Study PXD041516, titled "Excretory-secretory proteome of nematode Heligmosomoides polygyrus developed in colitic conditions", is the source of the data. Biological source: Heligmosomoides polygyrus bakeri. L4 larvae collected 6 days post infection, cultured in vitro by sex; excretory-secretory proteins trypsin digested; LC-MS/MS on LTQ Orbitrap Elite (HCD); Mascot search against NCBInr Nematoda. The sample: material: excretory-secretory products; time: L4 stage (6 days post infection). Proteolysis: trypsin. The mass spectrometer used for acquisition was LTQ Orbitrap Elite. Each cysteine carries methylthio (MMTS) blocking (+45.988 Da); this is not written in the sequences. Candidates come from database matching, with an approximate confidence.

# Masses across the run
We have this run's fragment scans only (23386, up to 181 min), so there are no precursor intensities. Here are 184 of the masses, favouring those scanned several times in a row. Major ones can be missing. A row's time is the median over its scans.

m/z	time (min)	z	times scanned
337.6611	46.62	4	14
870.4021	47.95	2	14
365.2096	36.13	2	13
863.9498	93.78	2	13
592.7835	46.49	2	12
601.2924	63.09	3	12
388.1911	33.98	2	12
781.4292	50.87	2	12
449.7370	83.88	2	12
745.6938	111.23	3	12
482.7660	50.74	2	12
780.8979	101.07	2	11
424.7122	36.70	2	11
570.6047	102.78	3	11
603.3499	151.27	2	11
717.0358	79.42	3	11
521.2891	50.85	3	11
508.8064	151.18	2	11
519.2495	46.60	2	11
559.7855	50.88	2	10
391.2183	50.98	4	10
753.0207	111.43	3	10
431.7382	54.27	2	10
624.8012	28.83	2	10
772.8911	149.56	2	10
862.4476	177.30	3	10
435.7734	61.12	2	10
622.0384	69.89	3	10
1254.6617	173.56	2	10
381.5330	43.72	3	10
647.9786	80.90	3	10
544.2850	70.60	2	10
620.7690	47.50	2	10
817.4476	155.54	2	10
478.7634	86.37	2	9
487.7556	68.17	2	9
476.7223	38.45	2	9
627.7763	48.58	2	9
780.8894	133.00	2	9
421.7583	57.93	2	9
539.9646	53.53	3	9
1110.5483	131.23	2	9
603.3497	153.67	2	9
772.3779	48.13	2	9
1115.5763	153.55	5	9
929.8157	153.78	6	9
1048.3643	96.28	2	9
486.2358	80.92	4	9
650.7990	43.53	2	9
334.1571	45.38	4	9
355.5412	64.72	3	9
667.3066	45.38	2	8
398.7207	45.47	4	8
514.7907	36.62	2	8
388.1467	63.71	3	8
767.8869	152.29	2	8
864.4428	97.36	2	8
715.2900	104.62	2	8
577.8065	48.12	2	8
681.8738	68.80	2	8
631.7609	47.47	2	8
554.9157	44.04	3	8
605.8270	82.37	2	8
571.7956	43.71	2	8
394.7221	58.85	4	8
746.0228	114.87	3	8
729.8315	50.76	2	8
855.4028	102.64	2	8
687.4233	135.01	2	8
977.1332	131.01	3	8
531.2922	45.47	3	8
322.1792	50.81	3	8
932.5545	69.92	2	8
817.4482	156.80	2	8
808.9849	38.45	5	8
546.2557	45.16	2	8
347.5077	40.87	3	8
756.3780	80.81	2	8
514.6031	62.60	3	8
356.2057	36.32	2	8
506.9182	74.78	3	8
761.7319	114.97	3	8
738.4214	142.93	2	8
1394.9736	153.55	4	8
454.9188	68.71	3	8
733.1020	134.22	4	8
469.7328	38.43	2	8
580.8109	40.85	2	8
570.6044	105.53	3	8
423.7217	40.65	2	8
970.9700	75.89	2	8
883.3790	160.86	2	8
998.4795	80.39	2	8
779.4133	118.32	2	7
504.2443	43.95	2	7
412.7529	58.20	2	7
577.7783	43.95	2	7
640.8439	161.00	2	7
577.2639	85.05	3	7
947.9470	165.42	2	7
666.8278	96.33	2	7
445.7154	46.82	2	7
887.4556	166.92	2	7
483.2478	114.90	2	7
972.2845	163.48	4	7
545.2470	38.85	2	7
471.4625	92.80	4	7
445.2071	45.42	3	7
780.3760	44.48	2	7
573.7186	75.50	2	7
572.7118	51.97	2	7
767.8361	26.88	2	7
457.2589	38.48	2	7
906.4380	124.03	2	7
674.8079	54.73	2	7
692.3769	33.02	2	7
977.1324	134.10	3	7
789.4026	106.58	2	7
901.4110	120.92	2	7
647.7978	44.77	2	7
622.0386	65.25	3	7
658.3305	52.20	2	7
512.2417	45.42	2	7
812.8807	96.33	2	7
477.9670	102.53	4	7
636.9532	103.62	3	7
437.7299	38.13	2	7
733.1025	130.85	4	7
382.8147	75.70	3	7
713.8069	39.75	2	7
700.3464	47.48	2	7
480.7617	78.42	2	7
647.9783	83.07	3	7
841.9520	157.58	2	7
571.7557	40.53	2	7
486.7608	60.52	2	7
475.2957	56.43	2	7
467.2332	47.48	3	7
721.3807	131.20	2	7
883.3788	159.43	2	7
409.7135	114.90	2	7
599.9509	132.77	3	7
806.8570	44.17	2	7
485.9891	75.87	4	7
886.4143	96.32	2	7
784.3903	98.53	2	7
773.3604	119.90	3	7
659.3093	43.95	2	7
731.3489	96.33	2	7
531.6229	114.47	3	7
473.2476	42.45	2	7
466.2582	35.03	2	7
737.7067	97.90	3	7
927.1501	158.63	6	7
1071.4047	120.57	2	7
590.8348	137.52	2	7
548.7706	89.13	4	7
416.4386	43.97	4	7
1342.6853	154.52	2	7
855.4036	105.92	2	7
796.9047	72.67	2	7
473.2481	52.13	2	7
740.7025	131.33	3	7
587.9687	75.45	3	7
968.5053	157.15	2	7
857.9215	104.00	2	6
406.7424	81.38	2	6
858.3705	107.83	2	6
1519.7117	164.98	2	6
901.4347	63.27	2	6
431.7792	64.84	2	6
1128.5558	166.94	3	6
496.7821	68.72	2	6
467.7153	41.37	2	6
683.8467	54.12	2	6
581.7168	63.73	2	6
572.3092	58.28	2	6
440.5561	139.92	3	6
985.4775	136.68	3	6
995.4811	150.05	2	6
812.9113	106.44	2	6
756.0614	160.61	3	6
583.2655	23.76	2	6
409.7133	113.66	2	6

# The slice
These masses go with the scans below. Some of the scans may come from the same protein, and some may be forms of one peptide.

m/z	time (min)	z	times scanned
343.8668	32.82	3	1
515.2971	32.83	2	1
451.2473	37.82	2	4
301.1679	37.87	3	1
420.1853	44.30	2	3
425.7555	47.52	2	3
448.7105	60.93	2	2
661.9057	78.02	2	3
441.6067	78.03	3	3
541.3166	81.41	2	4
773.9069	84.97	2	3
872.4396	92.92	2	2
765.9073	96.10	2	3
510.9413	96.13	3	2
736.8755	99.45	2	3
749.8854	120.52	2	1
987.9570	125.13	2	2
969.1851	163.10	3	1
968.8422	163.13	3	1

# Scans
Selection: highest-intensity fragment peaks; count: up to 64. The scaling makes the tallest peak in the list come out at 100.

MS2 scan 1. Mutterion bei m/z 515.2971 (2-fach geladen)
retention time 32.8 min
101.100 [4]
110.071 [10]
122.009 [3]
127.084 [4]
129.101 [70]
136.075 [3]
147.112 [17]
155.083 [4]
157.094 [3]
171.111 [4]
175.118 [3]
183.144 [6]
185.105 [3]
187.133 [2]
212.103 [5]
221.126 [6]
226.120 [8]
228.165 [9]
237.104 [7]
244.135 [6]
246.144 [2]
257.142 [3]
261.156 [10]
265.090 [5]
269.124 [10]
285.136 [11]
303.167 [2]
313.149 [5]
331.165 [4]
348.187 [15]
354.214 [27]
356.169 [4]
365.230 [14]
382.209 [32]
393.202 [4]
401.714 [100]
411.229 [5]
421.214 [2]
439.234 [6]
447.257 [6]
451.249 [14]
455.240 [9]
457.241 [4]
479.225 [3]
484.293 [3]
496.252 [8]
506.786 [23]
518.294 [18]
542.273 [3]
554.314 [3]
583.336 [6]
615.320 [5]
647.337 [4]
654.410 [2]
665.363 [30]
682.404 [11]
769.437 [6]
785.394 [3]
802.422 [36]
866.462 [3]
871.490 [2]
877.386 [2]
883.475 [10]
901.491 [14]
Fragment annotation: 147.112 -> y1 +K | 261.156 -> y2 +N | 348.187 -> y3 +S | 447.257 -> y4 +V | 518.294 -> y5 +A | 665.363 -> y6 +F | 802.422 -> y7 +H | 401.714 -> y7^2 | 901.491 -> y8 +V | 451.249 -> y8^2 | 365.230 -> b3 +KVH | 583.336 -> b5 +FA | 682.404 -> b6 +V | 769.437 -> b7 +S | 883.475 -> b8 +N | 129.101 -> y1-18 | 331.165 -> y3-17 | 785.394 -> y7-17 | 393.202 -> y7-17^2 | 654.410 -> a6 | 506.786 -> precursor-17^2 | 257.142 -> HF-28 internal | 285.136 -> HF internal | 356.169 -> HFA internal | 455.240 -> VHFA internal | 110.071 -> imm H
Candidates, best first:
1) KVHFAVSNK, probability 99%

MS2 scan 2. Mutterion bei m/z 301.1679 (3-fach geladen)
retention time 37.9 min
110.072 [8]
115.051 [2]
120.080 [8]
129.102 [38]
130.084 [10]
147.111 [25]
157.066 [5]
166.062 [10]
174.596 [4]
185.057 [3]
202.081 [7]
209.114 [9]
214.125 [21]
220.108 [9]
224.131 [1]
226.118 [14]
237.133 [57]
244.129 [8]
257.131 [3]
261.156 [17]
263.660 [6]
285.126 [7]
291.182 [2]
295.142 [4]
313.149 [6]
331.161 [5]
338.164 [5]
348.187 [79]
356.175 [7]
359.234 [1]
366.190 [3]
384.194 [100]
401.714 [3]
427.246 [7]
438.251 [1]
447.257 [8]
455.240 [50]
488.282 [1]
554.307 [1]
Compared with scan 1, this peptide measures about 128.10 Da lighter. Recurring here: scan 1's y1, y2, y3, y4 and y7^2. Shifted by that mass: that scan's b3 to 237.133 (b2 here), b5 to 455.240 (b4 here), b6 to 554.307 (b5 here).
Fragment annotation: 147.111 -> y1 +K | 261.156 -> y2 +N | 348.187 -> y3 +S | 174.596 -> y3^2 | 447.257 -> y4 +V | 224.131 -> y4^2 | 401.714 -> y7^2 +HFA | 237.133 -> b2 +VH | 455.240 -> b4 +FA | 554.307 -> b5 +V | 129.102 -> y1-18 | 130.084 -> y1-17 | 244.129 -> y2-17 | 331.161 -> y3-17 | 366.190 -> b3-18 | 427.246 -> a4 | 202.081 -> SN internal | 110.072 -> imm H | 120.080 -> imm F
Candidates, best first:
1) VHFAVSNK, probability 99%

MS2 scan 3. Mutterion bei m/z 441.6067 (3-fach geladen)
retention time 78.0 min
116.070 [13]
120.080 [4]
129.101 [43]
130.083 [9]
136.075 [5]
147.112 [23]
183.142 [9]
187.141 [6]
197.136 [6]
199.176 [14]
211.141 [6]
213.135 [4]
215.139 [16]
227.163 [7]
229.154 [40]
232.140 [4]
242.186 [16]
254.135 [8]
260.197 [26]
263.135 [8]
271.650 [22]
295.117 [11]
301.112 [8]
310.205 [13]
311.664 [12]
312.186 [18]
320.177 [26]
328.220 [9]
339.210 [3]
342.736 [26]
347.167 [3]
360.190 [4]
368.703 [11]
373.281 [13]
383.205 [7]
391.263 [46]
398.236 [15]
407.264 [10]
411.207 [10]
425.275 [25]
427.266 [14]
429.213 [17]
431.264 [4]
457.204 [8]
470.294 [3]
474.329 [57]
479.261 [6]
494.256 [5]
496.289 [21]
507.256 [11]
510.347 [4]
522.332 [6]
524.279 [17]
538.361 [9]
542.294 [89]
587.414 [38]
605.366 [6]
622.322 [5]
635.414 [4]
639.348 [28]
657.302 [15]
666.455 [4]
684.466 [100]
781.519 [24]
Fragment annotation: 147.112 -> y1 +K | 260.197 -> y2 +I | 373.281 -> y3 +L | 474.329 -> y4 +T | 587.414 -> y5 +I | 684.466 -> y6 +P | 342.736 -> y6^2 | 781.519 -> y7 +P | 391.263 -> y7^2 | 605.366 -> y11^2 | 242.186 -> b2 +LK | 427.266 -> b4 +AN | 542.294 -> b5 +D | 271.650 -> b5^2 | 639.348 -> b6 +P | 320.177 -> b6^2 | 368.703 -> b7^2 +P | 129.101 -> y1-18 | 229.154 -> y4-17^2 | 666.455 -> y6-18 | 524.279 -> b5-18 | 263.135 -> b5-17^2 | 622.322 -> b6-17 | 311.664 -> b6-17^2 | 360.190 -> b7-17^2 | 215.139 -> IT internal | 301.112 -> AND internal | 425.275 -> PITL internal | 429.213 -> KAND internal | 522.332 -> PPITL internal | 538.361 -> PITLI internal | 635.414 -> PPITLI internal
Candidates, best first:
1) LKANDPPITLIK, probability 99%

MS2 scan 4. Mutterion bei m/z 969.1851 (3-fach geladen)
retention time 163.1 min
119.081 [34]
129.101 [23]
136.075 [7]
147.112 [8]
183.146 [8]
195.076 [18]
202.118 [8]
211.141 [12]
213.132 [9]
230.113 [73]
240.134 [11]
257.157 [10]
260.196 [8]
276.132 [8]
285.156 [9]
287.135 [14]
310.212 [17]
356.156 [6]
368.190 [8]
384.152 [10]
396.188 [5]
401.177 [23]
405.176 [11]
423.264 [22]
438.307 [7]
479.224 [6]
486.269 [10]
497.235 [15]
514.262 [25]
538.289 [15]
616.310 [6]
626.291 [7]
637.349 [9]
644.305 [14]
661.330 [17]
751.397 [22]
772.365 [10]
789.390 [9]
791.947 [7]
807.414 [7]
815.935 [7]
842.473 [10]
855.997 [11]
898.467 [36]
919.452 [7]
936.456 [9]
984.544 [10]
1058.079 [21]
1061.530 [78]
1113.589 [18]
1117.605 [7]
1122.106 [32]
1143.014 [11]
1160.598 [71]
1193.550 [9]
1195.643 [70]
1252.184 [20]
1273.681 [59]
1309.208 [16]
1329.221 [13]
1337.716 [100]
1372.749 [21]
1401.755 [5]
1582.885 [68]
Fragment annotation: 147.112 -> y1 +K | 260.196 -> y2 +L | 423.264 -> y3 +Y | 538.289 -> y4 +D | 637.349 -> y5 +V | 751.397 -> y6 +N | 898.467 -> y7 +F | 1061.530 -> y8 +Y | 1160.598 -> y9 +V | 1273.681 -> y10 +I | 1372.749 -> y11 +V | 1582.885 -> y13 +PL | 791.947 -> y13^2 | 855.997 -> y14^2 +K | 984.544 -> y16^2 +EQ | 1058.079 -> y17^2 +F | 1122.106 -> y18^2 +Q | 1195.643 -> y19^2 +F | 1252.184 -> y20^2 +L | 1309.208 -> y21^2 +N | 1337.716 -> y22^2 +G | 1401.755 -> y23^2 +Q | 230.113 -> b2 +TQ | 287.135 -> b3 +G | 401.177 -> b4 +N | 514.262 -> b5 +L | 661.330 -> b6 +F | 789.390 -> b7 +Q | 936.456 -> b8 +F | 1193.550 -> b10 +EQ | 815.935 -> b14^2 | 129.101 -> y1-18 | 1113.589 -> y18-17^2 | 384.152 -> b4-17 | 497.235 -> b5-17 | 644.305 -> b6-17 | 772.365 -> b7-17 | 807.414 -> b14-17^2 | 202.118 -> a2 | 486.269 -> a5 | 276.132 -> FQ internal | 285.156 -> GNL internal | 310.212 -> PLV internal | 405.176 -> QFE internal | 438.307 -> KPLV internal | 136.075 -> imm Y
Candidates, best first:
1) TQGNLFQFEQKPLVIVYFNVDYLK picked at isotope +2, probability 99%

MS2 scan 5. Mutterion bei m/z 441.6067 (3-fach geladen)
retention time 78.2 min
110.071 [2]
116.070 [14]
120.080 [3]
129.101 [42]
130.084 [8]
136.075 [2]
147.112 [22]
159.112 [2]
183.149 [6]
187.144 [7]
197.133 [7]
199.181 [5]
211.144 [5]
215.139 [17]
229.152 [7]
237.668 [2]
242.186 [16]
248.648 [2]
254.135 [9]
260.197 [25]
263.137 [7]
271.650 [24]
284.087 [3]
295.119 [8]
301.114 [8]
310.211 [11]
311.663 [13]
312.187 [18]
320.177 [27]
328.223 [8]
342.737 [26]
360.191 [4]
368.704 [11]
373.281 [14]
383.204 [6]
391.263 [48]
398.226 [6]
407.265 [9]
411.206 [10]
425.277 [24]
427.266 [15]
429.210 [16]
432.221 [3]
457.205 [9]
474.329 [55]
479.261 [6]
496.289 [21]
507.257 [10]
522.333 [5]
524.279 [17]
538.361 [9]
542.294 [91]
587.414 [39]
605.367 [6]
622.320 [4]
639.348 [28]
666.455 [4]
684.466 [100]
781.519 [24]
The same precursor as scan 3 and at about the same time. Shared peaks include that scan's y3, y4, y5, y6, y6^2, y7, y7^2 and y11^2.
Fragment annotation: 147.112 -> y1 +K | 260.197 -> y2 +I | 373.281 -> y3 +L | 187.144 -> y3^2 | 474.329 -> y4 +T | 237.668 -> y4^2 | 587.414 -> y5 +I | 684.466 -> y6 +P | 342.737 -> y6^2 | 781.519 -> y7 +P | 391.263 -> y7^2 | 605.367 -> y11^2 | 242.186 -> b2 +LK | 427.266 -> b4 +AN | 542.294 -> b5 +D | 271.650 -> b5^2 | 639.348 -> b6 +P | 320.177 -> b6^2 | 368.704 -> b7^2 +P | 129.101 -> y1-18 | 130.084 -> y1-17 | 229.152 -> y4-17^2 | 666.455 -> y6-18 | 524.279 -> b5-18 | 263.137 -> b5-17^2 | 622.320 -> b6-17 | 311.663 -> b6-17^2 | 360.191 -> b7-17^2 | 183.149 -> PI-28 internal | 211.144 -> PI internal | 215.139 -> IT internal | 301.114 -> AND internal | 310.211 -> ITL-18 internal | 328.223 -> ITL internal | 425.277 -> PITL internal | 429.210 -> KAND internal | 522.333 -> PPITL internal | 538.361 -> PITLI internal
Candidates, best first:
1) LKANDPPITLIK, probability 99%

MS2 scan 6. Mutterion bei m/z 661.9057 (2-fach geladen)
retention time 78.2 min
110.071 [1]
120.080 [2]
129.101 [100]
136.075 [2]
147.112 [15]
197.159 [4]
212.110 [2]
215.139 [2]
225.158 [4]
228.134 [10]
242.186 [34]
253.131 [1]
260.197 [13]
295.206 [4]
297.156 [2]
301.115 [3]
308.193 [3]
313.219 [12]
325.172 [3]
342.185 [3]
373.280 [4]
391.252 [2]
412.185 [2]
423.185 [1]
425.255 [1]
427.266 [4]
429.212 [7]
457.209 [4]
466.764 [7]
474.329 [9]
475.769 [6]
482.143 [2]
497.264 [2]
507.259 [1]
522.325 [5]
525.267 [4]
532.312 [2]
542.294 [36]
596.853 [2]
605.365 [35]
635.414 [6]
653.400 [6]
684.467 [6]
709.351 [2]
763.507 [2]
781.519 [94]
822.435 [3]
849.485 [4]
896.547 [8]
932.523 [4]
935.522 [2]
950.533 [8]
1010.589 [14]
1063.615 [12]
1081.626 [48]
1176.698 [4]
Same neutral mass as scan 3, in a different charge state and at about the same time. Shared peaks include scan 3's b5, y1, y2, y3, y4, y6, y7 and y11^2.
Fragment annotation: 147.112 -> y1 +K | 260.197 -> y2 +I | 373.280 -> y3 +L | 474.329 -> y4 +T | 684.467 -> y6 +PI | 781.519 -> y7 +P | 896.547 -> y8 +D | 1010.589 -> y9 +N | 1081.626 -> y10 +A | 605.365 -> y11^2 +K | 242.186 -> b2 +LK | 427.266 -> b4 +AN | 542.294 -> b5 +D | 849.485 -> b8 +PPI | 950.533 -> b9 +T | 475.769 -> b9^2 | 1063.615 -> b10 +L | 532.312 -> b10^2 | 1176.698 -> b11 +I | 129.101 -> y1-18 | 763.507 -> y7-18 | 596.853 -> y11-17^2 | 225.158 -> b2-17 | 525.267 -> b5-17 | 932.523 -> b9-18 | 466.764 -> b9-18^2 | 653.400 -> precursor-17^2 | 215.139 -> IT internal | 301.115 -> AND internal | 429.212 -> KAND internal | 635.414 -> PPITLI internal
Candidates, best first:
1) LKANDPPITLIK, probability 99%

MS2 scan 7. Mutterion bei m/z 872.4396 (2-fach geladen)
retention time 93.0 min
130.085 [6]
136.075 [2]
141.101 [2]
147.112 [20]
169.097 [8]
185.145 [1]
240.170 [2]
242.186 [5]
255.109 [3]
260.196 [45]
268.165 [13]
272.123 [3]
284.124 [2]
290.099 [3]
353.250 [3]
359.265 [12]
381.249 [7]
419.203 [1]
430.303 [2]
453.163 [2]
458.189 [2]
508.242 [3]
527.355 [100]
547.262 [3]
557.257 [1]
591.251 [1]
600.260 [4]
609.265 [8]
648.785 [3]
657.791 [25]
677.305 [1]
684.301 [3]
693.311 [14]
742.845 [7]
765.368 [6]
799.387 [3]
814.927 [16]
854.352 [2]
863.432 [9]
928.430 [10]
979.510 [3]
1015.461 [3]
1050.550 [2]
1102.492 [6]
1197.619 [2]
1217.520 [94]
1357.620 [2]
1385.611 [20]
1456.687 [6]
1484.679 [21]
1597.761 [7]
Fragment annotation: 147.112 -> y1 +K | 260.196 -> y2 +L | 359.265 -> y3 +V | 430.303 -> y4 +A | 527.355 -> y5 +P | 979.510 -> y9 | 1050.550 -> y10 +A | 1197.619 -> y11 +F | 814.927 -> y14^2 +RFQ | 419.203 -> b3 +DRF | 547.262 -> b4 +Q | 765.368 -> b6 +FA | 928.430 -> b7 +Y | 1015.461 -> b8 +S | 1102.492 -> b9 +S | 1217.520 -> b10 +D | 609.265 -> b10^2 | 657.791 -> b11^2 +P | 1385.611 -> b12 +A | 693.311 -> b12^2 | 1484.679 -> b13 +V | 742.845 -> b13^2 | 1597.761 -> b14 +L | 799.387 -> b14^2 | 130.085 -> y1-17 | 242.186 -> y2-18 | 255.109 -> b2-17 | 677.305 -> b5-17 | 600.260 -> b10-18^2 | 648.785 -> b11-18^2 | 684.301 -> b12-18^2 | 1357.620 -> a12 | 1456.687 -> a13 | 863.432 -> precursor-18^2 | 141.101 -> PA-28 internal | 169.097 -> PA internal | 268.165 -> PAV internal | 284.124 -> DPA internal | 290.099 -> SSD internal | 381.249 -> PAVL internal | 453.163 -> YSSD internal | 136.075 -> imm Y
Candidates, best first:
1) DRFQFAYSSDPAVLK, probability 99%

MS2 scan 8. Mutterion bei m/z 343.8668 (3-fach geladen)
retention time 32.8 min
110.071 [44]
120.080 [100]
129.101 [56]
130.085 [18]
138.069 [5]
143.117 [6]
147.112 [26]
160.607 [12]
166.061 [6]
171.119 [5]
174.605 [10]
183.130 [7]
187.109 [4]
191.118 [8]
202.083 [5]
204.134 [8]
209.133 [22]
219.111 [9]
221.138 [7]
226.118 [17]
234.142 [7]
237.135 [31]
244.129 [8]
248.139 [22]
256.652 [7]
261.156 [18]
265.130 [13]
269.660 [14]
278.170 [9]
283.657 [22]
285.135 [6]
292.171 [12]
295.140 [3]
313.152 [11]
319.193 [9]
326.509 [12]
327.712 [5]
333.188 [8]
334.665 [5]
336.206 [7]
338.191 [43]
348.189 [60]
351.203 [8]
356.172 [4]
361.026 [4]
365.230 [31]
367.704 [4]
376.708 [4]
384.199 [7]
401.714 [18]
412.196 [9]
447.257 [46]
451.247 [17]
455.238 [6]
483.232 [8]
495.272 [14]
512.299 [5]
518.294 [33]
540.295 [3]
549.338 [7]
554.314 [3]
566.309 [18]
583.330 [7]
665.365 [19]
The same neutral mass as scan 1, in a different charge state and at about the same time. Recurring here: that scan's y1, y2, y3, y4, y5, y6, y7^2 and y8^2.
Fragment annotation: 147.112 -> y1 +K | 261.156 -> y2 +N | 348.189 -> y3 +S | 447.257 -> y4 +V | 518.294 -> y5 +A | 665.365 -> y6 +F | 333.188 -> y6^2 | 401.714 -> y7^2 +H | 451.247 -> y8^2 +V | 365.230 -> b3 +KVH | 512.299 -> b4 +F | 256.652 -> b4^2 | 583.330 -> b5 +A | 292.171 -> b5^2 | 129.101 -> y1-18 | 130.085 -> y1-17 | 244.129 -> y2-17 | 174.605 -> b3-17^2 | 495.272 -> b4-17 | 248.139 -> b4-17^2 | 566.309 -> b5-17 | 283.657 -> b5-17^2 | 376.708 -> b7-17^2 | 338.191 -> precursor-17^3 | 187.109 -> VS internal | 191.118 -> FA-28 internal | 202.083 -> SN internal | 219.111 -> FA internal | 237.135 -> VH internal | 285.135 -> HF internal | 356.172 -> HFA internal | 455.238 -> VHFA internal | 110.071 -> imm H | 120.080 -> imm F
Candidates, best first:
1) KVHFAVSNK, probability 99%

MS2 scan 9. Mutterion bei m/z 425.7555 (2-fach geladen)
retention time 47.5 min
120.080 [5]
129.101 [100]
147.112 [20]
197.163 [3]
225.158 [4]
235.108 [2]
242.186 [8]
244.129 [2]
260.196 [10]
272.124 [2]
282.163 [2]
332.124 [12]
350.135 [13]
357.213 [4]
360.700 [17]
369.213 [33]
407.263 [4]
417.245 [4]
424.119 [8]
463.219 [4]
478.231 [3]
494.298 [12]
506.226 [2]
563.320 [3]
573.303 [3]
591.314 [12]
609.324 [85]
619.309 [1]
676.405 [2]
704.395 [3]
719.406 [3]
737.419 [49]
Fragment annotation: 147.112 -> y1 +K | 260.196 -> y2 +L | 407.263 -> y3 +F | 494.298 -> y4 +S | 609.324 -> y5 +D | 737.419 -> y6 +K | 369.213 -> y6^2 | 242.186 -> b2 +LK | 357.213 -> b3 +D | 591.314 -> b5 +SF | 704.395 -> b6 +L | 129.101 -> y1-18 | 719.406 -> y6-18 | 360.700 -> y6-17^2 | 225.158 -> b2-17 | 573.303 -> b5-18 | 563.320 -> a5 | 676.405 -> a6 | 417.245 -> precursor-17^2 | 235.108 -> SF internal | 244.129 -> KD internal | 332.124 -> DSF-18 internal | 350.135 -> DSF internal | 463.219 -> DSFL internal | 478.231 -> KDSF internal | 120.080 -> imm F
Candidates, best first:
1) LKDSFLK, probability 99%

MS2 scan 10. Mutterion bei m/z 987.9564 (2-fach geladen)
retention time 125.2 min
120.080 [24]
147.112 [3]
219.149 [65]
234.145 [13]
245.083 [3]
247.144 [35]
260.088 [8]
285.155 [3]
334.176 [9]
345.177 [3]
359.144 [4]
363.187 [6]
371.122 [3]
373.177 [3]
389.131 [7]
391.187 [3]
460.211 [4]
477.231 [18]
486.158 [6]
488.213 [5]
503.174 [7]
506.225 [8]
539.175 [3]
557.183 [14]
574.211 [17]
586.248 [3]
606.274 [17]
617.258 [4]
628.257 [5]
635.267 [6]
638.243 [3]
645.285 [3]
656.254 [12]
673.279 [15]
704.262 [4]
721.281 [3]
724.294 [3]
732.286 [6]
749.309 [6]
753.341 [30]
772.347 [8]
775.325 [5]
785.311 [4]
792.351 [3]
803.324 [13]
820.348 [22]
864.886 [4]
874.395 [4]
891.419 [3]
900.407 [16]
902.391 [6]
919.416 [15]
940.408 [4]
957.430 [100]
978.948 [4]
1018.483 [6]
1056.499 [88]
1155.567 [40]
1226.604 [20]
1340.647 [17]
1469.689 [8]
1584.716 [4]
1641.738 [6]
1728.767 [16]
Fragment annotation: 147.112 -> y1 +K | 234.145 -> y2 +S | 363.187 -> y3 +E | 477.231 -> y4 +N | 606.274 -> y5 +E | 753.341 -> y6 +F | 900.407 -> y7 +F | 957.430 -> y8 +G | 1056.499 -> y9 +V | 1155.567 -> y10 +V | 1226.604 -> y11 +A | 1340.647 -> y12 +N | 1469.689 -> y13 +E | 1584.716 -> y14 +D | 1641.738 -> y15 +G | 1728.767 -> y16 +S | 864.886 -> y16^2 | 247.144 -> b2 +FV | 334.176 -> b3 +S | 506.225 -> b5 +GD | 635.267 -> b6 +E | 749.309 -> b7 +N | 820.348 -> b8 +A | 919.416 -> b9 +V | 1018.483 -> b10 +V | 345.177 -> y3-18 | 940.408 -> y8-17 | 488.213 -> b5-18 | 617.258 -> b6-18 | 732.286 -> b7-17 | 803.324 -> b8-17 | 902.391 -> b9-17 | 219.149 -> a2 | 792.351 -> a8 | 891.419 -> a9 | 978.948 -> precursor-18^2 | 260.088 -> SGD internal | 285.155 -> NAV internal | 389.131 -> SGDE internal | 120.080 -> imm F
Candidates, best first:
1) FVSGDENAVVGFFENESK, probability 99%

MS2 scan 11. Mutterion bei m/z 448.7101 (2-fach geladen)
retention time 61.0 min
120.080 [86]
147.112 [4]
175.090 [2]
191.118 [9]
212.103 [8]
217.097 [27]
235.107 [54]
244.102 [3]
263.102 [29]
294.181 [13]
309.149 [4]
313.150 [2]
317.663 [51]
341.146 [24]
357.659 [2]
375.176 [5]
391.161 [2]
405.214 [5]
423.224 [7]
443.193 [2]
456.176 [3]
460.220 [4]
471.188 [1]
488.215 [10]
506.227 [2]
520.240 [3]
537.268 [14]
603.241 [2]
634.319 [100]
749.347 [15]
Fragment annotation: 147.112 -> y1 +K | 294.181 -> y2 +F | 423.224 -> y3 +E | 537.268 -> y4 +N | 634.319 -> y5 +P | 317.663 -> y5^2 | 749.347 -> y6 +D | 375.176 -> y6^2 | 263.102 -> b2 +FD | 603.241 -> b5 +PNE | 405.214 -> y3-18 | 520.240 -> y4-17 | 309.149 -> y5-17^2 | 235.107 -> a2 | 212.103 -> PN internal | 341.146 -> PNE internal | 391.161 -> NEF internal | 488.215 -> PNEF internal | 120.080 -> imm F
Candidates, best first:
1) FDPNEFK, probability 99%

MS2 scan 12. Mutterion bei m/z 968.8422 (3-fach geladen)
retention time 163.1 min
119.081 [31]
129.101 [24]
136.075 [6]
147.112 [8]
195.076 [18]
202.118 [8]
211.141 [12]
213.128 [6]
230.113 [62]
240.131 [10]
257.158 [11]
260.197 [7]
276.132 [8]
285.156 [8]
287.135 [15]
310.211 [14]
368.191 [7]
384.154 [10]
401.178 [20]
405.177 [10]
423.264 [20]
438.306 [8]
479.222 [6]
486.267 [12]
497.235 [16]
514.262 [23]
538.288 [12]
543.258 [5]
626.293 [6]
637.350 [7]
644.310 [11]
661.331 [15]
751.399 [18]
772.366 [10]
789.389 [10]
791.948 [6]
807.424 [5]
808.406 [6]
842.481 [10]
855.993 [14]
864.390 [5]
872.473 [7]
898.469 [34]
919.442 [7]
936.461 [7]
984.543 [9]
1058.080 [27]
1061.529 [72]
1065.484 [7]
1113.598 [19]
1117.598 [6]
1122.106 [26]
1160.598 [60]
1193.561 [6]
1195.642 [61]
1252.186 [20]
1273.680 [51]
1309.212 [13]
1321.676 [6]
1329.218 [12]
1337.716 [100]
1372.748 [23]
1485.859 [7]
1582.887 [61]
Fragment annotation: 147.112 -> y1 +K | 260.197 -> y2 +L | 423.264 -> y3 +Y | 538.288 -> y4 +D | 637.350 -> y5 +V | 751.399 -> y6 +N | 898.469 -> y7 +F | 1061.529 -> y8 +Y | 1160.598 -> y9 +V | 1273.680 -> y10 +I | 1372.748 -> y11 +V | 1582.887 -> y13 +PL | 791.948 -> y13^2 | 855.993 -> y14^2 +K | 984.543 -> y16^2 +EQ | 1058.080 -> y17^2 +F | 1122.106 -> y18^2 +Q | 1195.642 -> y19^2 +F | 1252.186 -> y20^2 +L | 1309.212 -> y21^2 +N | 1337.716 -> y22^2 +G | 230.113 -> b2 +TQ | 287.135 -> b3 +G | 401.178 -> b4 +N | 514.262 -> b5 +L | 661.331 -> b6 +F | 789.389 -> b7 +Q | 936.461 -> b8 +F | 1193.561 -> b10 +EQ | 872.473 -> b15^2 | 129.101 -> y1-18 | 1113.598 -> y18-17^2 | 384.154 -> b4-17 | 497.235 -> b5-17 | 644.310 -> b6-17 | 772.366 -> b7-17 | 807.424 -> b14-17^2 | 202.118 -> a2 | 486.267 -> a5 | 276.132 -> FQ internal | 285.156 -> GNL internal | 310.211 -> PLV internal | 405.177 -> QFE internal | 438.306 -> KPLV internal | 136.075 -> imm Y
Candidates, best first:
1) TQGNLFQFEQKPLVIVYFNVDYLK picked at isotope +1, probability 90%

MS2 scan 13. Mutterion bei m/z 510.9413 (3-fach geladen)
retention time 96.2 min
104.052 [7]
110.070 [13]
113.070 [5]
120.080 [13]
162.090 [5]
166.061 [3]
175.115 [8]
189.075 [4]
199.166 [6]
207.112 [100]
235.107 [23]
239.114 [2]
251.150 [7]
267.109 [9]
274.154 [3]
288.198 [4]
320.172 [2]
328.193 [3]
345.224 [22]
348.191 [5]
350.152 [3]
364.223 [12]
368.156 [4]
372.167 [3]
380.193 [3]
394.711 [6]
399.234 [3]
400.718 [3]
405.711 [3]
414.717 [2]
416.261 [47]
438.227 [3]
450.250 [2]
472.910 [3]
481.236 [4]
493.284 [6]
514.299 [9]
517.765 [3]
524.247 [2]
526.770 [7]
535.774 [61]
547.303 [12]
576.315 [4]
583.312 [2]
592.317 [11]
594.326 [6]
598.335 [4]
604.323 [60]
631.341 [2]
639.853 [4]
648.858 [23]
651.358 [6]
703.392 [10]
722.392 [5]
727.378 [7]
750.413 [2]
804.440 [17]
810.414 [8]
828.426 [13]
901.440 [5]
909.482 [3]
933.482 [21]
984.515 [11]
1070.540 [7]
Fragment annotation: 345.224 -> y3 +GIR | 416.261 -> y4 +A | 547.303 -> y5 +M | 274.154 -> y5^2 | 604.323 -> y6 +G | 703.392 -> y7 +V | 804.440 -> y8 +T | 933.482 -> y9 +E | 1070.540 -> y10 +H | 535.774 -> y10^2 | 592.317 -> y11^2 +I | 648.858 -> y12^2 +L | 722.392 -> y13^2 +F | 235.107 -> b2 +SF | 348.191 -> b3 +L | 598.335 -> b5 +IH | 727.378 -> b6 +E | 828.426 -> b7 +T | 414.717 -> b7^2 | 984.515 -> b9 +VG | 399.234 -> y4-17 | 526.770 -> y10-18^2 | 583.312 -> y11-18^2 | 639.853 -> y12-18^2 | 810.414 -> b7-18 | 405.711 -> b7-18^2 | 909.482 -> b8-18 | 207.112 -> a2 | 239.114 -> HE-28 internal | 251.150 -> IH internal | 267.109 -> HE internal | 368.156 -> HET internal | 380.193 -> IHE internal | 104.052 -> imm M | 110.070 -> imm H | 120.080 -> imm F
Candidates, best first:
1) SFLIHETVGMAGIR, probability 99%

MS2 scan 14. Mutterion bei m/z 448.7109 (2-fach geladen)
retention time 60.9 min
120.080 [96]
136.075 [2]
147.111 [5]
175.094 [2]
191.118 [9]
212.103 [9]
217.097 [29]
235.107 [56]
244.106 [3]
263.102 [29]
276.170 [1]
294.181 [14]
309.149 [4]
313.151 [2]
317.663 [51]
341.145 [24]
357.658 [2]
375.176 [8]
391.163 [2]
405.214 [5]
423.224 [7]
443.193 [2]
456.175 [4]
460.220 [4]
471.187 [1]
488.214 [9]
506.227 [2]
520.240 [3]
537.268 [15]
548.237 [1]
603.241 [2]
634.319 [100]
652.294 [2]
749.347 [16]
Same precursor as scan 11 and at about the same time. The peaks in common include scan 11's y1, y2, y3, y4, y5, y5^2, y6 and y6^2.
Fragment annotation: 147.111 -> y1 +K | 294.181 -> y2 +F | 423.224 -> y3 +E | 537.268 -> y4 +N | 634.319 -> y5 +P | 317.663 -> y5^2 | 749.347 -> y6 +D | 375.176 -> y6^2 | 263.102 -> b2 +FD | 603.241 -> b5 +PNE | 276.170 -> y2-18 | 405.214 -> y3-18 | 520.240 -> y4-17 | 309.149 -> y5-17^2 | 235.107 -> a2 | 212.103 -> PN internal | 341.145 -> PNE internal | 391.163 -> NEF internal | 456.175 -> DPNE internal | 488.214 -> PNEF internal | 120.080 -> imm F
Candidates, best first:
1) FDPNEFK, probability 99%

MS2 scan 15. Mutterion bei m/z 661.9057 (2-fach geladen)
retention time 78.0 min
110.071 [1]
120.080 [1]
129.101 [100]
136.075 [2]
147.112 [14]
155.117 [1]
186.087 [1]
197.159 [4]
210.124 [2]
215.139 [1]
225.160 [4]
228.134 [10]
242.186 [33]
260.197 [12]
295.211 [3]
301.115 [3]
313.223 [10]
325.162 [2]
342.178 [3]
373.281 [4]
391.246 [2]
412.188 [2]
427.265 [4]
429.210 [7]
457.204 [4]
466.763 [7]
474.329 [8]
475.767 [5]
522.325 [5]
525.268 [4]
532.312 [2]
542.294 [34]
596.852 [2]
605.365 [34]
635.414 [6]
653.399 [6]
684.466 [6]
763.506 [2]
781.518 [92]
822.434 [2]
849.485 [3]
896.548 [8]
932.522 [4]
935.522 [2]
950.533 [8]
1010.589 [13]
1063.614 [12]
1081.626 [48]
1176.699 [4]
The same precursor as scan 6 and at about the same time. The peaks in common include that scan's y3, y4, y6, y7, y8, y9, y10 and y11^2.
Fragment annotation: 147.112 -> y1 +K | 260.197 -> y2 +I | 373.281 -> y3 +L | 474.329 -> y4 +T | 684.466 -> y6 +PI | 781.518 -> y7 +P | 896.548 -> y8 +D | 1010.589 -> y9 +N | 1081.626 -> y10 +A | 605.365 -> y11^2 +K | 242.186 -> b2 +LK | 313.223 -> b3 +A | 427.265 -> b4 +N | 542.294 -> b5 +D | 849.485 -> b8 +PPI | 950.533 -> b9 +T | 475.767 -> b9^2 | 1063.614 -> b10 +L | 532.312 -> b10^2 | 1176.699 -> b11 +I | 129.101 -> y1-18 | 763.506 -> y7-18 | 596.852 -> y11-17^2 | 225.160 -> b2-17 | 295.211 -> b3-18 | 525.268 -> b5-17 | 932.522 -> b9-18 | 466.763 -> b9-18^2 | 653.399 -> precursor-17^2 | 186.087 -> AN internal | 215.139 -> IT internal | 301.115 -> AND internal | 429.210 -> KAND internal | 635.414 -> PPITLI internal
Candidates, best first:
1) LKANDPPITLIK, probability 99%

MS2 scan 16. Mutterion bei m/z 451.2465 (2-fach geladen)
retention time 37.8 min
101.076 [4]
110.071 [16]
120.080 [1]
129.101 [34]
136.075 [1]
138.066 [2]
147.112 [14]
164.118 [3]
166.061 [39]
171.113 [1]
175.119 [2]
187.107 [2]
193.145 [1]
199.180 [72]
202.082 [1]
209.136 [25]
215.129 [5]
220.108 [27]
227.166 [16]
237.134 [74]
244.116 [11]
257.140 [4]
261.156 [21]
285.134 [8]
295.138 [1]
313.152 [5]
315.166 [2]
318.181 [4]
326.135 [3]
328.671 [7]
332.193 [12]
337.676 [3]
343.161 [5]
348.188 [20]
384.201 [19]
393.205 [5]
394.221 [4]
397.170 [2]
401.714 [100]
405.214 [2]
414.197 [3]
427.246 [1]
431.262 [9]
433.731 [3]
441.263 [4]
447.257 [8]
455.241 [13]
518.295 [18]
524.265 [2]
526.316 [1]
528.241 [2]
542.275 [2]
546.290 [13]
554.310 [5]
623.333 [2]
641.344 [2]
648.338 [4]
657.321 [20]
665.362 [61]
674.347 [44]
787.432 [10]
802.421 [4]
The same neutral mass as scan 2, in a different charge state and at about the same time. Shared peaks include that scan's b2, b4, b5, y1, y2, y3, y4 and y7^2.
Fragment annotation: 147.112 -> y1 +K | 261.156 -> y2 +N | 348.188 -> y3 +S | 447.257 -> y4 +V | 518.295 -> y5 +A | 665.362 -> y6 +F | 802.421 -> y7 +H | 401.714 -> y7^2 | 237.134 -> b2 +VH | 384.201 -> b3 +F | 455.241 -> b4 +A | 554.310 -> b5 +V | 641.344 -> b6 +S | 129.101 -> y1-18 | 215.129 -> y4-18^2 | 648.338 -> y6-17 | 393.205 -> y7-17^2 | 623.333 -> b6-18 | 427.246 -> a4 | 526.316 -> a5 | 171.113 -> AV internal | 187.107 -> VS internal | 202.082 -> SN internal | 257.140 -> HF-28 internal | 285.134 -> HF internal | 318.181 -> FAV internal | 405.214 -> FAVS internal | 110.071 -> imm H | 120.080 -> imm F
Candidates, best first:
1) VHFAVSNK, probability 99%

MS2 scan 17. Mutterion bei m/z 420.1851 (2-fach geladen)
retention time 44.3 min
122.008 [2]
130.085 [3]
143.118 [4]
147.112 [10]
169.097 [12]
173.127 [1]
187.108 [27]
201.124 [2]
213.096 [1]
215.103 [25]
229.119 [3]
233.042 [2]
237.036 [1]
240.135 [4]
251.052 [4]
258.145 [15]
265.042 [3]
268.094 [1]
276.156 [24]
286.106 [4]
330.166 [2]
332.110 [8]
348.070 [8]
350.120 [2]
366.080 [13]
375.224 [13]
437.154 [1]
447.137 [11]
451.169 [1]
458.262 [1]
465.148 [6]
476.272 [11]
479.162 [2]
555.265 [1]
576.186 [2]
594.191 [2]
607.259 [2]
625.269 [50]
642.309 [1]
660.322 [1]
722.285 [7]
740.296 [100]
Fragment annotation: 147.112 -> y1 +K | 276.156 -> y2 +E | 375.224 -> y3 +V | 476.272 -> y4 +T | 625.269 -> y5 +C | 740.296 -> y6 +D | 215.103 -> b2 +VD | 465.148 -> b4 +CT | 130.085 -> y1-17 | 258.145 -> y2-18 | 458.262 -> y4-18 | 607.259 -> y5-18 | 722.285 -> y6-18 | 447.137 -> b4-18 | 187.108 -> a2 | 437.154 -> a4 | 173.127 -> TV-28 internal | 201.124 -> TV internal | 229.119 -> VE internal | 233.042 -> CT-18 internal | 251.052 -> CT internal | 330.166 -> TVE internal | 332.110 -> CTV-18 internal | 348.070 -> DCT-18 internal | 350.120 -> CTV internal | 366.080 -> DCT internal | 479.162 -> CTVE internal
Candidates, best first:
1) VDCTVEK, probability 99%

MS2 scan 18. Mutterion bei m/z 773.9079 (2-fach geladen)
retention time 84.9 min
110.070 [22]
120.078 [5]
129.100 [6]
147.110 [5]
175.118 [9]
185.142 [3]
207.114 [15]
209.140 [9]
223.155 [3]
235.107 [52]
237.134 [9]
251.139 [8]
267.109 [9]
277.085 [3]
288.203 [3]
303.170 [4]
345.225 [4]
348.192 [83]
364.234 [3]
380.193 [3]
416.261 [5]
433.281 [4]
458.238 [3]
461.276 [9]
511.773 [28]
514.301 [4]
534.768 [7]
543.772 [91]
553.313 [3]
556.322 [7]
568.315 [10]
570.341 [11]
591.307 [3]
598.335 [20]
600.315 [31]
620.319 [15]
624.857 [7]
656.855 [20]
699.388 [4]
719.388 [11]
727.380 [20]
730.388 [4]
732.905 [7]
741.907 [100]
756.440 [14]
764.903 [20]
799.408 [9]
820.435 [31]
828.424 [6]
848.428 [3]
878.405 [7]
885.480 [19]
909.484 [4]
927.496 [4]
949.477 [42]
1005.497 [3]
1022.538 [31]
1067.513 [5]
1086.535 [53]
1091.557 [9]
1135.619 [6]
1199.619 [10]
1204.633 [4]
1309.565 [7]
Relative to scan 13, the neutral mass is about 16.00 Da heavier. Shared peaks include that scan's b2, b3, b5, b6, b7, y3 and y4. Shifted by that mass: that scan's y6 to 620.319, y7 to 719.388, y8 to 820.435, y9 to 949.477, y10 to 1086.535.
Fragment annotation: 175.118 -> y1 +R | 288.203 -> y2 +I | 345.225 -> y3 +G | 416.261 -> y4 +A | 620.319 -> y6 +GM[Oxidation] | 719.388 -> y7 +V | 820.435 -> y8 +T | 949.477 -> y9 +E | 1086.535 -> y10 +H | 543.772 -> y10^2 | 1199.619 -> y11 +I | 600.315 -> y11^2 | 656.855 -> y12^2 +L | 730.388 -> y13^2 +F | 235.107 -> b2 +SF | 348.192 -> b3 +L | 461.276 -> b4 +I | 598.335 -> b5 +H | 727.380 -> b6 +E | 828.424 -> b7 +T | 927.496 -> b8 +V | 556.322 -> y6-64 | 756.440 -> y8-64 | 885.480 -> y9-64 | 1022.538 -> y10-64 | 511.773 -> y10-64^2 | 534.768 -> y10-18^2 | 1135.619 -> y11-64 | 568.315 -> y11-64^2 | 591.307 -> y11-18^2 | 624.857 -> y12-64^2 | 909.484 -> b8-18 | 207.114 -> a2 | 433.281 -> a4 | 570.341 -> a5 | 741.907 -> precursor-64^2 | 764.903 -> precursor-18^2 | 267.109 -> HE internal | 364.234 -> LIH internal | 380.193 -> IHE internal | 110.070 -> imm H | 120.078 -> imm F
Candidates, best first:
1) SFLIHETVGM[Oxidation]AGIR, probability 99%

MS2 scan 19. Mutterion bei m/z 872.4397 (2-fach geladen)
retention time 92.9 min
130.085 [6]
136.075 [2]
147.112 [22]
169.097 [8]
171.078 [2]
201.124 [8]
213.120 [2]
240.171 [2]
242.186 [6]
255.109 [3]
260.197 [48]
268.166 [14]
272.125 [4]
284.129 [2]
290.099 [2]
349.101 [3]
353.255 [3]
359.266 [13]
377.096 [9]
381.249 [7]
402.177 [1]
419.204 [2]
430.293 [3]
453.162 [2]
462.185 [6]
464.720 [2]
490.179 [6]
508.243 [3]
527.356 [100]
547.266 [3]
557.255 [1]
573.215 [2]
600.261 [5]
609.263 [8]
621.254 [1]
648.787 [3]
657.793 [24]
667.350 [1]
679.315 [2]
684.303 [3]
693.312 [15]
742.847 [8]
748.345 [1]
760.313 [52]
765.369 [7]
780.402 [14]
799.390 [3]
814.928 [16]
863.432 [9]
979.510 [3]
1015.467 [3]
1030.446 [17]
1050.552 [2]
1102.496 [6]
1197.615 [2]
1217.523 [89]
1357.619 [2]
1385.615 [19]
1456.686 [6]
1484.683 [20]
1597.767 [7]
Same precursor as scan 7 and at about the same time. Recurring here: scan 7's y1, y2, y3, y5, y9, y10, y11 and y14^2.
Fragment annotation: 147.112 -> y1 +K | 260.197 -> y2 +L | 359.266 -> y3 +V | 527.356 -> y5 +PA | 979.510 -> y9 | 1050.552 -> y10 +A | 1197.615 -> y11 +F | 814.928 -> y14^2 +RFQ | 419.204 -> b3 +DRF | 547.266 -> b4 +Q | 765.369 -> b6 +FA | 464.720 -> b7^2 +Y | 1015.467 -> b8 +S | 1102.496 -> b9 +S | 1217.523 -> b10 +D | 609.263 -> b10^2 | 657.793 -> b11^2 +P | 1385.615 -> b12 +A | 693.312 -> b12^2 | 1484.683 -> b13 +V | 742.847 -> b13^2 | 1597.767 -> b14 +L | 799.390 -> b14^2 | 130.085 -> y1-17 | 242.186 -> y2-18 | 255.109 -> b2-17 | 402.177 -> b3-17 | 748.345 -> b6-17 | 600.261 -> b10-18^2 | 648.787 -> b11-18^2 | 684.303 -> b12-18^2 | 1357.619 -> a12 | 1456.686 -> a13 | 863.432 -> precursor-18^2 | 169.097 -> PA internal | 268.166 -> PAV internal | 290.099 -> SSD internal | 381.249 -> PAVL internal | 453.162 -> YSSD internal | 136.075 -> imm Y
Candidates, best first:
1) DRFQFAYSSDPAVLK, probability 99%

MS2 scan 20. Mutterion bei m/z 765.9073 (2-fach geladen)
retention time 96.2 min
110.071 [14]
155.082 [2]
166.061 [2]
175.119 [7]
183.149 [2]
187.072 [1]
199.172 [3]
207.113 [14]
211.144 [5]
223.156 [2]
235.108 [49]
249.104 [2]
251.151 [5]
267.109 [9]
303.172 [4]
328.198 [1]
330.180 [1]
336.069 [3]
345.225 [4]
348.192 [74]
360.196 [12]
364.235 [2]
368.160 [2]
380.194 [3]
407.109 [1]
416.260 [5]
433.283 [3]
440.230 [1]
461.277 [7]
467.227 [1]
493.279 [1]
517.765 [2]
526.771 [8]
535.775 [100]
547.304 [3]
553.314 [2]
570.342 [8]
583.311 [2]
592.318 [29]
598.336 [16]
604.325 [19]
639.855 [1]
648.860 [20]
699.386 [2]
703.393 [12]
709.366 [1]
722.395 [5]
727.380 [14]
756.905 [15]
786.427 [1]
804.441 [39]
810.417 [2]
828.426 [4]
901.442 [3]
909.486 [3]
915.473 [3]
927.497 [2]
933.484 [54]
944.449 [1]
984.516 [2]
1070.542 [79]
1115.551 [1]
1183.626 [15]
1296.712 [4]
Same neutral mass as scan 13, at another charge and at about the same time. The peaks in common include scan 13's y7, y8, y9, y10, y10^2, y11^2, y12^2 and y13^2.
Fragment annotation: 175.119 -> y1 +R | 345.225 -> y3 +GI | 416.260 -> y4 +A | 547.304 -> y5 +M | 604.325 -> y6 +G | 703.393 -> y7 +V | 804.441 -> y8 +T | 933.484 -> y9 +E | 1070.542 -> y10 +H | 535.775 -> y10^2 | 1183.626 -> y11 +I | 592.318 -> y11^2 | 1296.712 -> y12 +L | 648.860 -> y12^2 | 722.395 -> y13^2 +F | 235.108 -> b2 +SF | 348.192 -> b3 +L | 461.277 -> b4 +I | 598.336 -> b5 +H | 727.380 -> b6 +E | 828.426 -> b7 +T | 927.497 -> b8 +V | 984.516 -> b9 +G | 1115.551 -> b10 +M | 328.198 -> y3-17 | 786.427 -> y8-18 | 915.473 -> y9-18 | 526.771 -> y10-18^2 | 583.311 -> y11-18^2 | 639.855 -> y12-18^2 | 330.180 -> b3-18 | 709.366 -> b6-18 | 810.417 -> b7-18 | 909.486 -> b8-18 | 207.113 -> a2 | 433.283 -> a4 | 570.342 -> a5 | 699.386 -> a6 | 756.905 -> precursor-18^2 | 223.156 -> IH-28 internal | 251.151 -> IH internal | 267.109 -> HE internal | 364.235 -> LIH internal | 368.160 -> HET internal | 380.194 -> IHE internal | 467.227 -> HETV internal | 493.279 -> LIHE internal | 110.071 -> imm H
Candidates, best first:
1) SFLIHETVGMAGIR, probability 99%

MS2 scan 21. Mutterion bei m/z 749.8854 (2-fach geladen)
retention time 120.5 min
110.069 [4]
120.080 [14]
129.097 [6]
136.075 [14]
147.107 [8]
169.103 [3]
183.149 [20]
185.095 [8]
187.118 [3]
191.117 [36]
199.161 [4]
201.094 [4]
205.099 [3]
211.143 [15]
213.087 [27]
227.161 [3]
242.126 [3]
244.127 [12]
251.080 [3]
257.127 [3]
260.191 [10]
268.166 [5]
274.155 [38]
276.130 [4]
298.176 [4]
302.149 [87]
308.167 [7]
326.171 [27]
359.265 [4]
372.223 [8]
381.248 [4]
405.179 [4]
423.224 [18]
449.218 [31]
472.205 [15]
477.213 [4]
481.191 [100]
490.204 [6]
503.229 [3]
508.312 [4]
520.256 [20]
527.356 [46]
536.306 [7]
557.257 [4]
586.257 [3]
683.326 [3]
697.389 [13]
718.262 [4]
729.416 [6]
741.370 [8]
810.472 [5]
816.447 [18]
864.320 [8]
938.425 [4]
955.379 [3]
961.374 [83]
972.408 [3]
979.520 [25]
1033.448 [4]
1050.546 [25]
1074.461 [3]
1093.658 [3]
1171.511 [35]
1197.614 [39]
Compared with scan 7, the neutral mass is about 245.11 Da lighter. Shared peaks include that scan's y3, y5, y10 and y11. Shifted by that mass: scan 7's b4 to 302.149 (b2 here), b6 to 520.256 (b4 here), b10 to 972.408 (b8 here).
Fragment annotation: 359.265 -> y3 +VLK | 527.356 -> y5 +PA | 729.416 -> y7 +SD | 816.447 -> y8 +S | 1050.546 -> y10 +AY | 1197.614 -> y11 +F | 302.149 -> b2 +[Delta:H(2)C(2)]-FQ | 449.218 -> b3 +F | 520.256 -> b4 +A | 972.408 -> b8 | 503.229 -> b4-17 | 955.379 -> b8-17 | 274.155 -> a2 | 741.370 -> precursor-17^2 | 213.087 -> DP internal | 268.166 -> PAV internal | 381.248 -> PAVL internal | 120.080 -> imm F | 136.075 -> imm Y
Candidates, best first:
1) [Delta:H(2)C(2)]-FQFAYSSDPAVLK, probability 85%

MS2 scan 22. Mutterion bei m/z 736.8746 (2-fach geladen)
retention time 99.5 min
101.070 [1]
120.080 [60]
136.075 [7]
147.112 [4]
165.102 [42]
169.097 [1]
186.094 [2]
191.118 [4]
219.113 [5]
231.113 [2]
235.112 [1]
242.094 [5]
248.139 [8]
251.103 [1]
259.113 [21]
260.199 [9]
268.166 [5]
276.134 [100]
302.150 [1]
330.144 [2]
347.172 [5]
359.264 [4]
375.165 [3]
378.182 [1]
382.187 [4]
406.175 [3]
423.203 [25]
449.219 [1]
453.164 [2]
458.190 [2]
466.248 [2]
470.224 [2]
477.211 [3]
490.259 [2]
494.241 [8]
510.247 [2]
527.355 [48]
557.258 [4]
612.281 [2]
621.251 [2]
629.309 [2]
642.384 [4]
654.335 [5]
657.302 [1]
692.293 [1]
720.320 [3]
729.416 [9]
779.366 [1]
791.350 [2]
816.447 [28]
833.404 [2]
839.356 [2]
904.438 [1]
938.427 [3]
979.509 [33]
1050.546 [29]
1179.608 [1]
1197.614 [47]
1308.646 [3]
Compared with scan 21, this peptide measures about 26.02 Da lighter. Shared peaks include that scan's y3, y5, y7, y8, y10 and y11. Moved by the same mass: scan 21's b2 to 276.134, b3 to 423.203, b4 to 494.241.
Fragment annotation: 147.112 -> y1 +K | 260.199 -> y2 +L | 359.264 -> y3 +V | 527.355 -> y5 +PA | 642.384 -> y6 +D | 729.416 -> y7 +S | 816.447 -> y8 +S | 979.509 -> y9 +Y | 490.259 -> y9^2 | 1050.546 -> y10 +A | 1197.614 -> y11 +F | 276.134 -> b2 +FQ | 423.203 -> b3 +F | 494.241 -> b4 +A | 657.302 -> b5 +Y | 1179.608 -> y11-18 | 654.335 -> y12-18^2 | 406.175 -> b3-17 | 477.211 -> b4-17 | 248.139 -> a2 | 466.248 -> a4 | 629.309 -> a5 | 169.097 -> PA internal | 191.118 -> FA-28 internal | 219.113 -> FA internal | 251.103 -> YS internal | 268.166 -> PAV internal | 347.172 -> QFA internal | 453.164 -> YSSD internal | 101.070 -> imm Q | 120.080 -> imm F | 136.075 -> imm Y
Candidates, best first:
1) FQFAYSSDPAVLK, probability 99%

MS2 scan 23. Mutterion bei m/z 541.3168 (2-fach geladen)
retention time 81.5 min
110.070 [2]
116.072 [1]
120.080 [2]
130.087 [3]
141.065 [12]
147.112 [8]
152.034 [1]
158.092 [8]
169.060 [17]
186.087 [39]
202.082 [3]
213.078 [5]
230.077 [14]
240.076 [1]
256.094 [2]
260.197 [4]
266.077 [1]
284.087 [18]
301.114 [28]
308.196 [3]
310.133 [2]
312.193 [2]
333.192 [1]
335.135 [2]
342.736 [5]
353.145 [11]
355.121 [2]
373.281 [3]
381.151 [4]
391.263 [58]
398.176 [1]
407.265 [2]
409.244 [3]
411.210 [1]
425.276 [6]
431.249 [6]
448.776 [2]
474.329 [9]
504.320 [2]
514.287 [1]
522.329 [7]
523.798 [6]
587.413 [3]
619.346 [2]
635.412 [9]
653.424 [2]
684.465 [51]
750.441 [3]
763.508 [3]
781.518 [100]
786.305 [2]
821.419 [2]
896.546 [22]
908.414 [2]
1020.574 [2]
Compared with scan 6, the neutral mass is about 241.18 Da lighter. Shared peaks include that scan's y1, y2, y3, y4, y6, y7 and y8. Shifted by that mass: scan 6's b4 to 186.087 (b2 here), b5 to 301.114 (b3 here).
Fragment annotation: 147.112 -> y1 +K | 260.197 -> y2 +I | 373.281 -> y3 +L | 474.329 -> y4 +T | 587.413 -> y5 +I | 684.465 -> y6 +P | 342.736 -> y6^2 | 781.518 -> y7 +P | 391.263 -> y7^2 | 896.546 -> y8 +D | 448.776 -> y8^2 | 186.087 -> b2 +AN | 301.114 -> b3 +D | 130.087 -> y1-17 | 763.508 -> y7-18 | 169.060 -> b2-17 | 284.087 -> b3-17 | 158.092 -> a2 | 202.082 -> ND-28 internal | 230.077 -> ND internal | 308.196 -> PPI internal | 312.193 -> PIT internal | 409.244 -> PPIT internal | 425.276 -> PITL internal | 522.329 -> PPITL internal | 635.412 -> PPITLI internal
Candidates, best first:
1) ANDPPITLIK, probability 99%

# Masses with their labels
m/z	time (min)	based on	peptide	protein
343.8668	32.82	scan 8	KVHFAVSNK	protein disulfide-isomerase (A0A183G8Y5)
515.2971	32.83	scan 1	KVHFAVSNK	protein disulfide-isomerase (A0A183G8Y5)
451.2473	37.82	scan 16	VHFAVSNK	protein disulfide-isomerase (A0A183G8Y5)
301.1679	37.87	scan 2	VHFAVSNK	protein disulfide-isomerase (A0A183G8Y5)
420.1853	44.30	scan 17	VDCTVEK	protein disulfide-isomerase (A0A183G8Y5)
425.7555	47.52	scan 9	LKDSFLK	protein disulfide-isomerase (A0A183G8Y5)
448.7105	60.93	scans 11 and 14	FDPNEFK	protein disulfide-isomerase (A0A183G8Y5)
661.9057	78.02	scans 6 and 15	LKANDPPITLIK	protein disulfide-isomerase (A0A183G8Y5)
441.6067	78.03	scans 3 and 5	LKANDPPITLIK	protein disulfide-isomerase (A0A183G8Y5)
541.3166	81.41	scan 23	ANDPPITLIK	protein disulfide-isomerase (A0A183G8Y5)
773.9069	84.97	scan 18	SFLIHETVGM[Oxidation]AGIR	protein disulfide-isomerase (A0A183G8Y5)
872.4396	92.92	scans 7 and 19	DRFQFAYSSDPAVLK	protein disulfide-isomerase (A0A183G8Y5)
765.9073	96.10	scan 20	SFLIHETVGMAGIR	protein disulfide-isomerase (A0A183G8Y5)
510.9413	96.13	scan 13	SFLIHETVGMAGIR	protein disulfide-isomerase (A0A183G8Y5)
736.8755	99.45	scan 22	FQFAYSSDPAVLK	protein disulfide-isomerase (A0A183G8Y5)
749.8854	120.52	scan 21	[Delta:H(2)C(2)]-FQFAYSSDPAVLK	protein disulfide-isomerase (A0A183G8Y5)
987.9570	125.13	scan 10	FVSGDENAVVGFFENESK	protein disulfide-isomerase (A0A183G8Y5)
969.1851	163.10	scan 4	TQGNLFQFEQKPLVIVYFNVDYLK picked at isotope +2	protein disulfide-isomerase (A0A183G8Y5)
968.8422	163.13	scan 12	TQGNLFQFEQKPLVIVYFNVDYLK picked at isotope +1	protein disulfide-isomerase (A0A183G8Y5)

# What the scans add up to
- Scans 1, 2, 3, 4, 5, 6, 7, 8, 9, 10, 11, 12, 13, 14, 15, 16, 17, 18, 19, 20, 21, 22 and 23: 12 peptides of protein disulfide-isomerase (HPBE_LOCUS18372, A0A183G8Y5). These scans cover residues 21-39, 98-122, 129-143, 163-169, 181-218 and 240-248 of its 432 residues.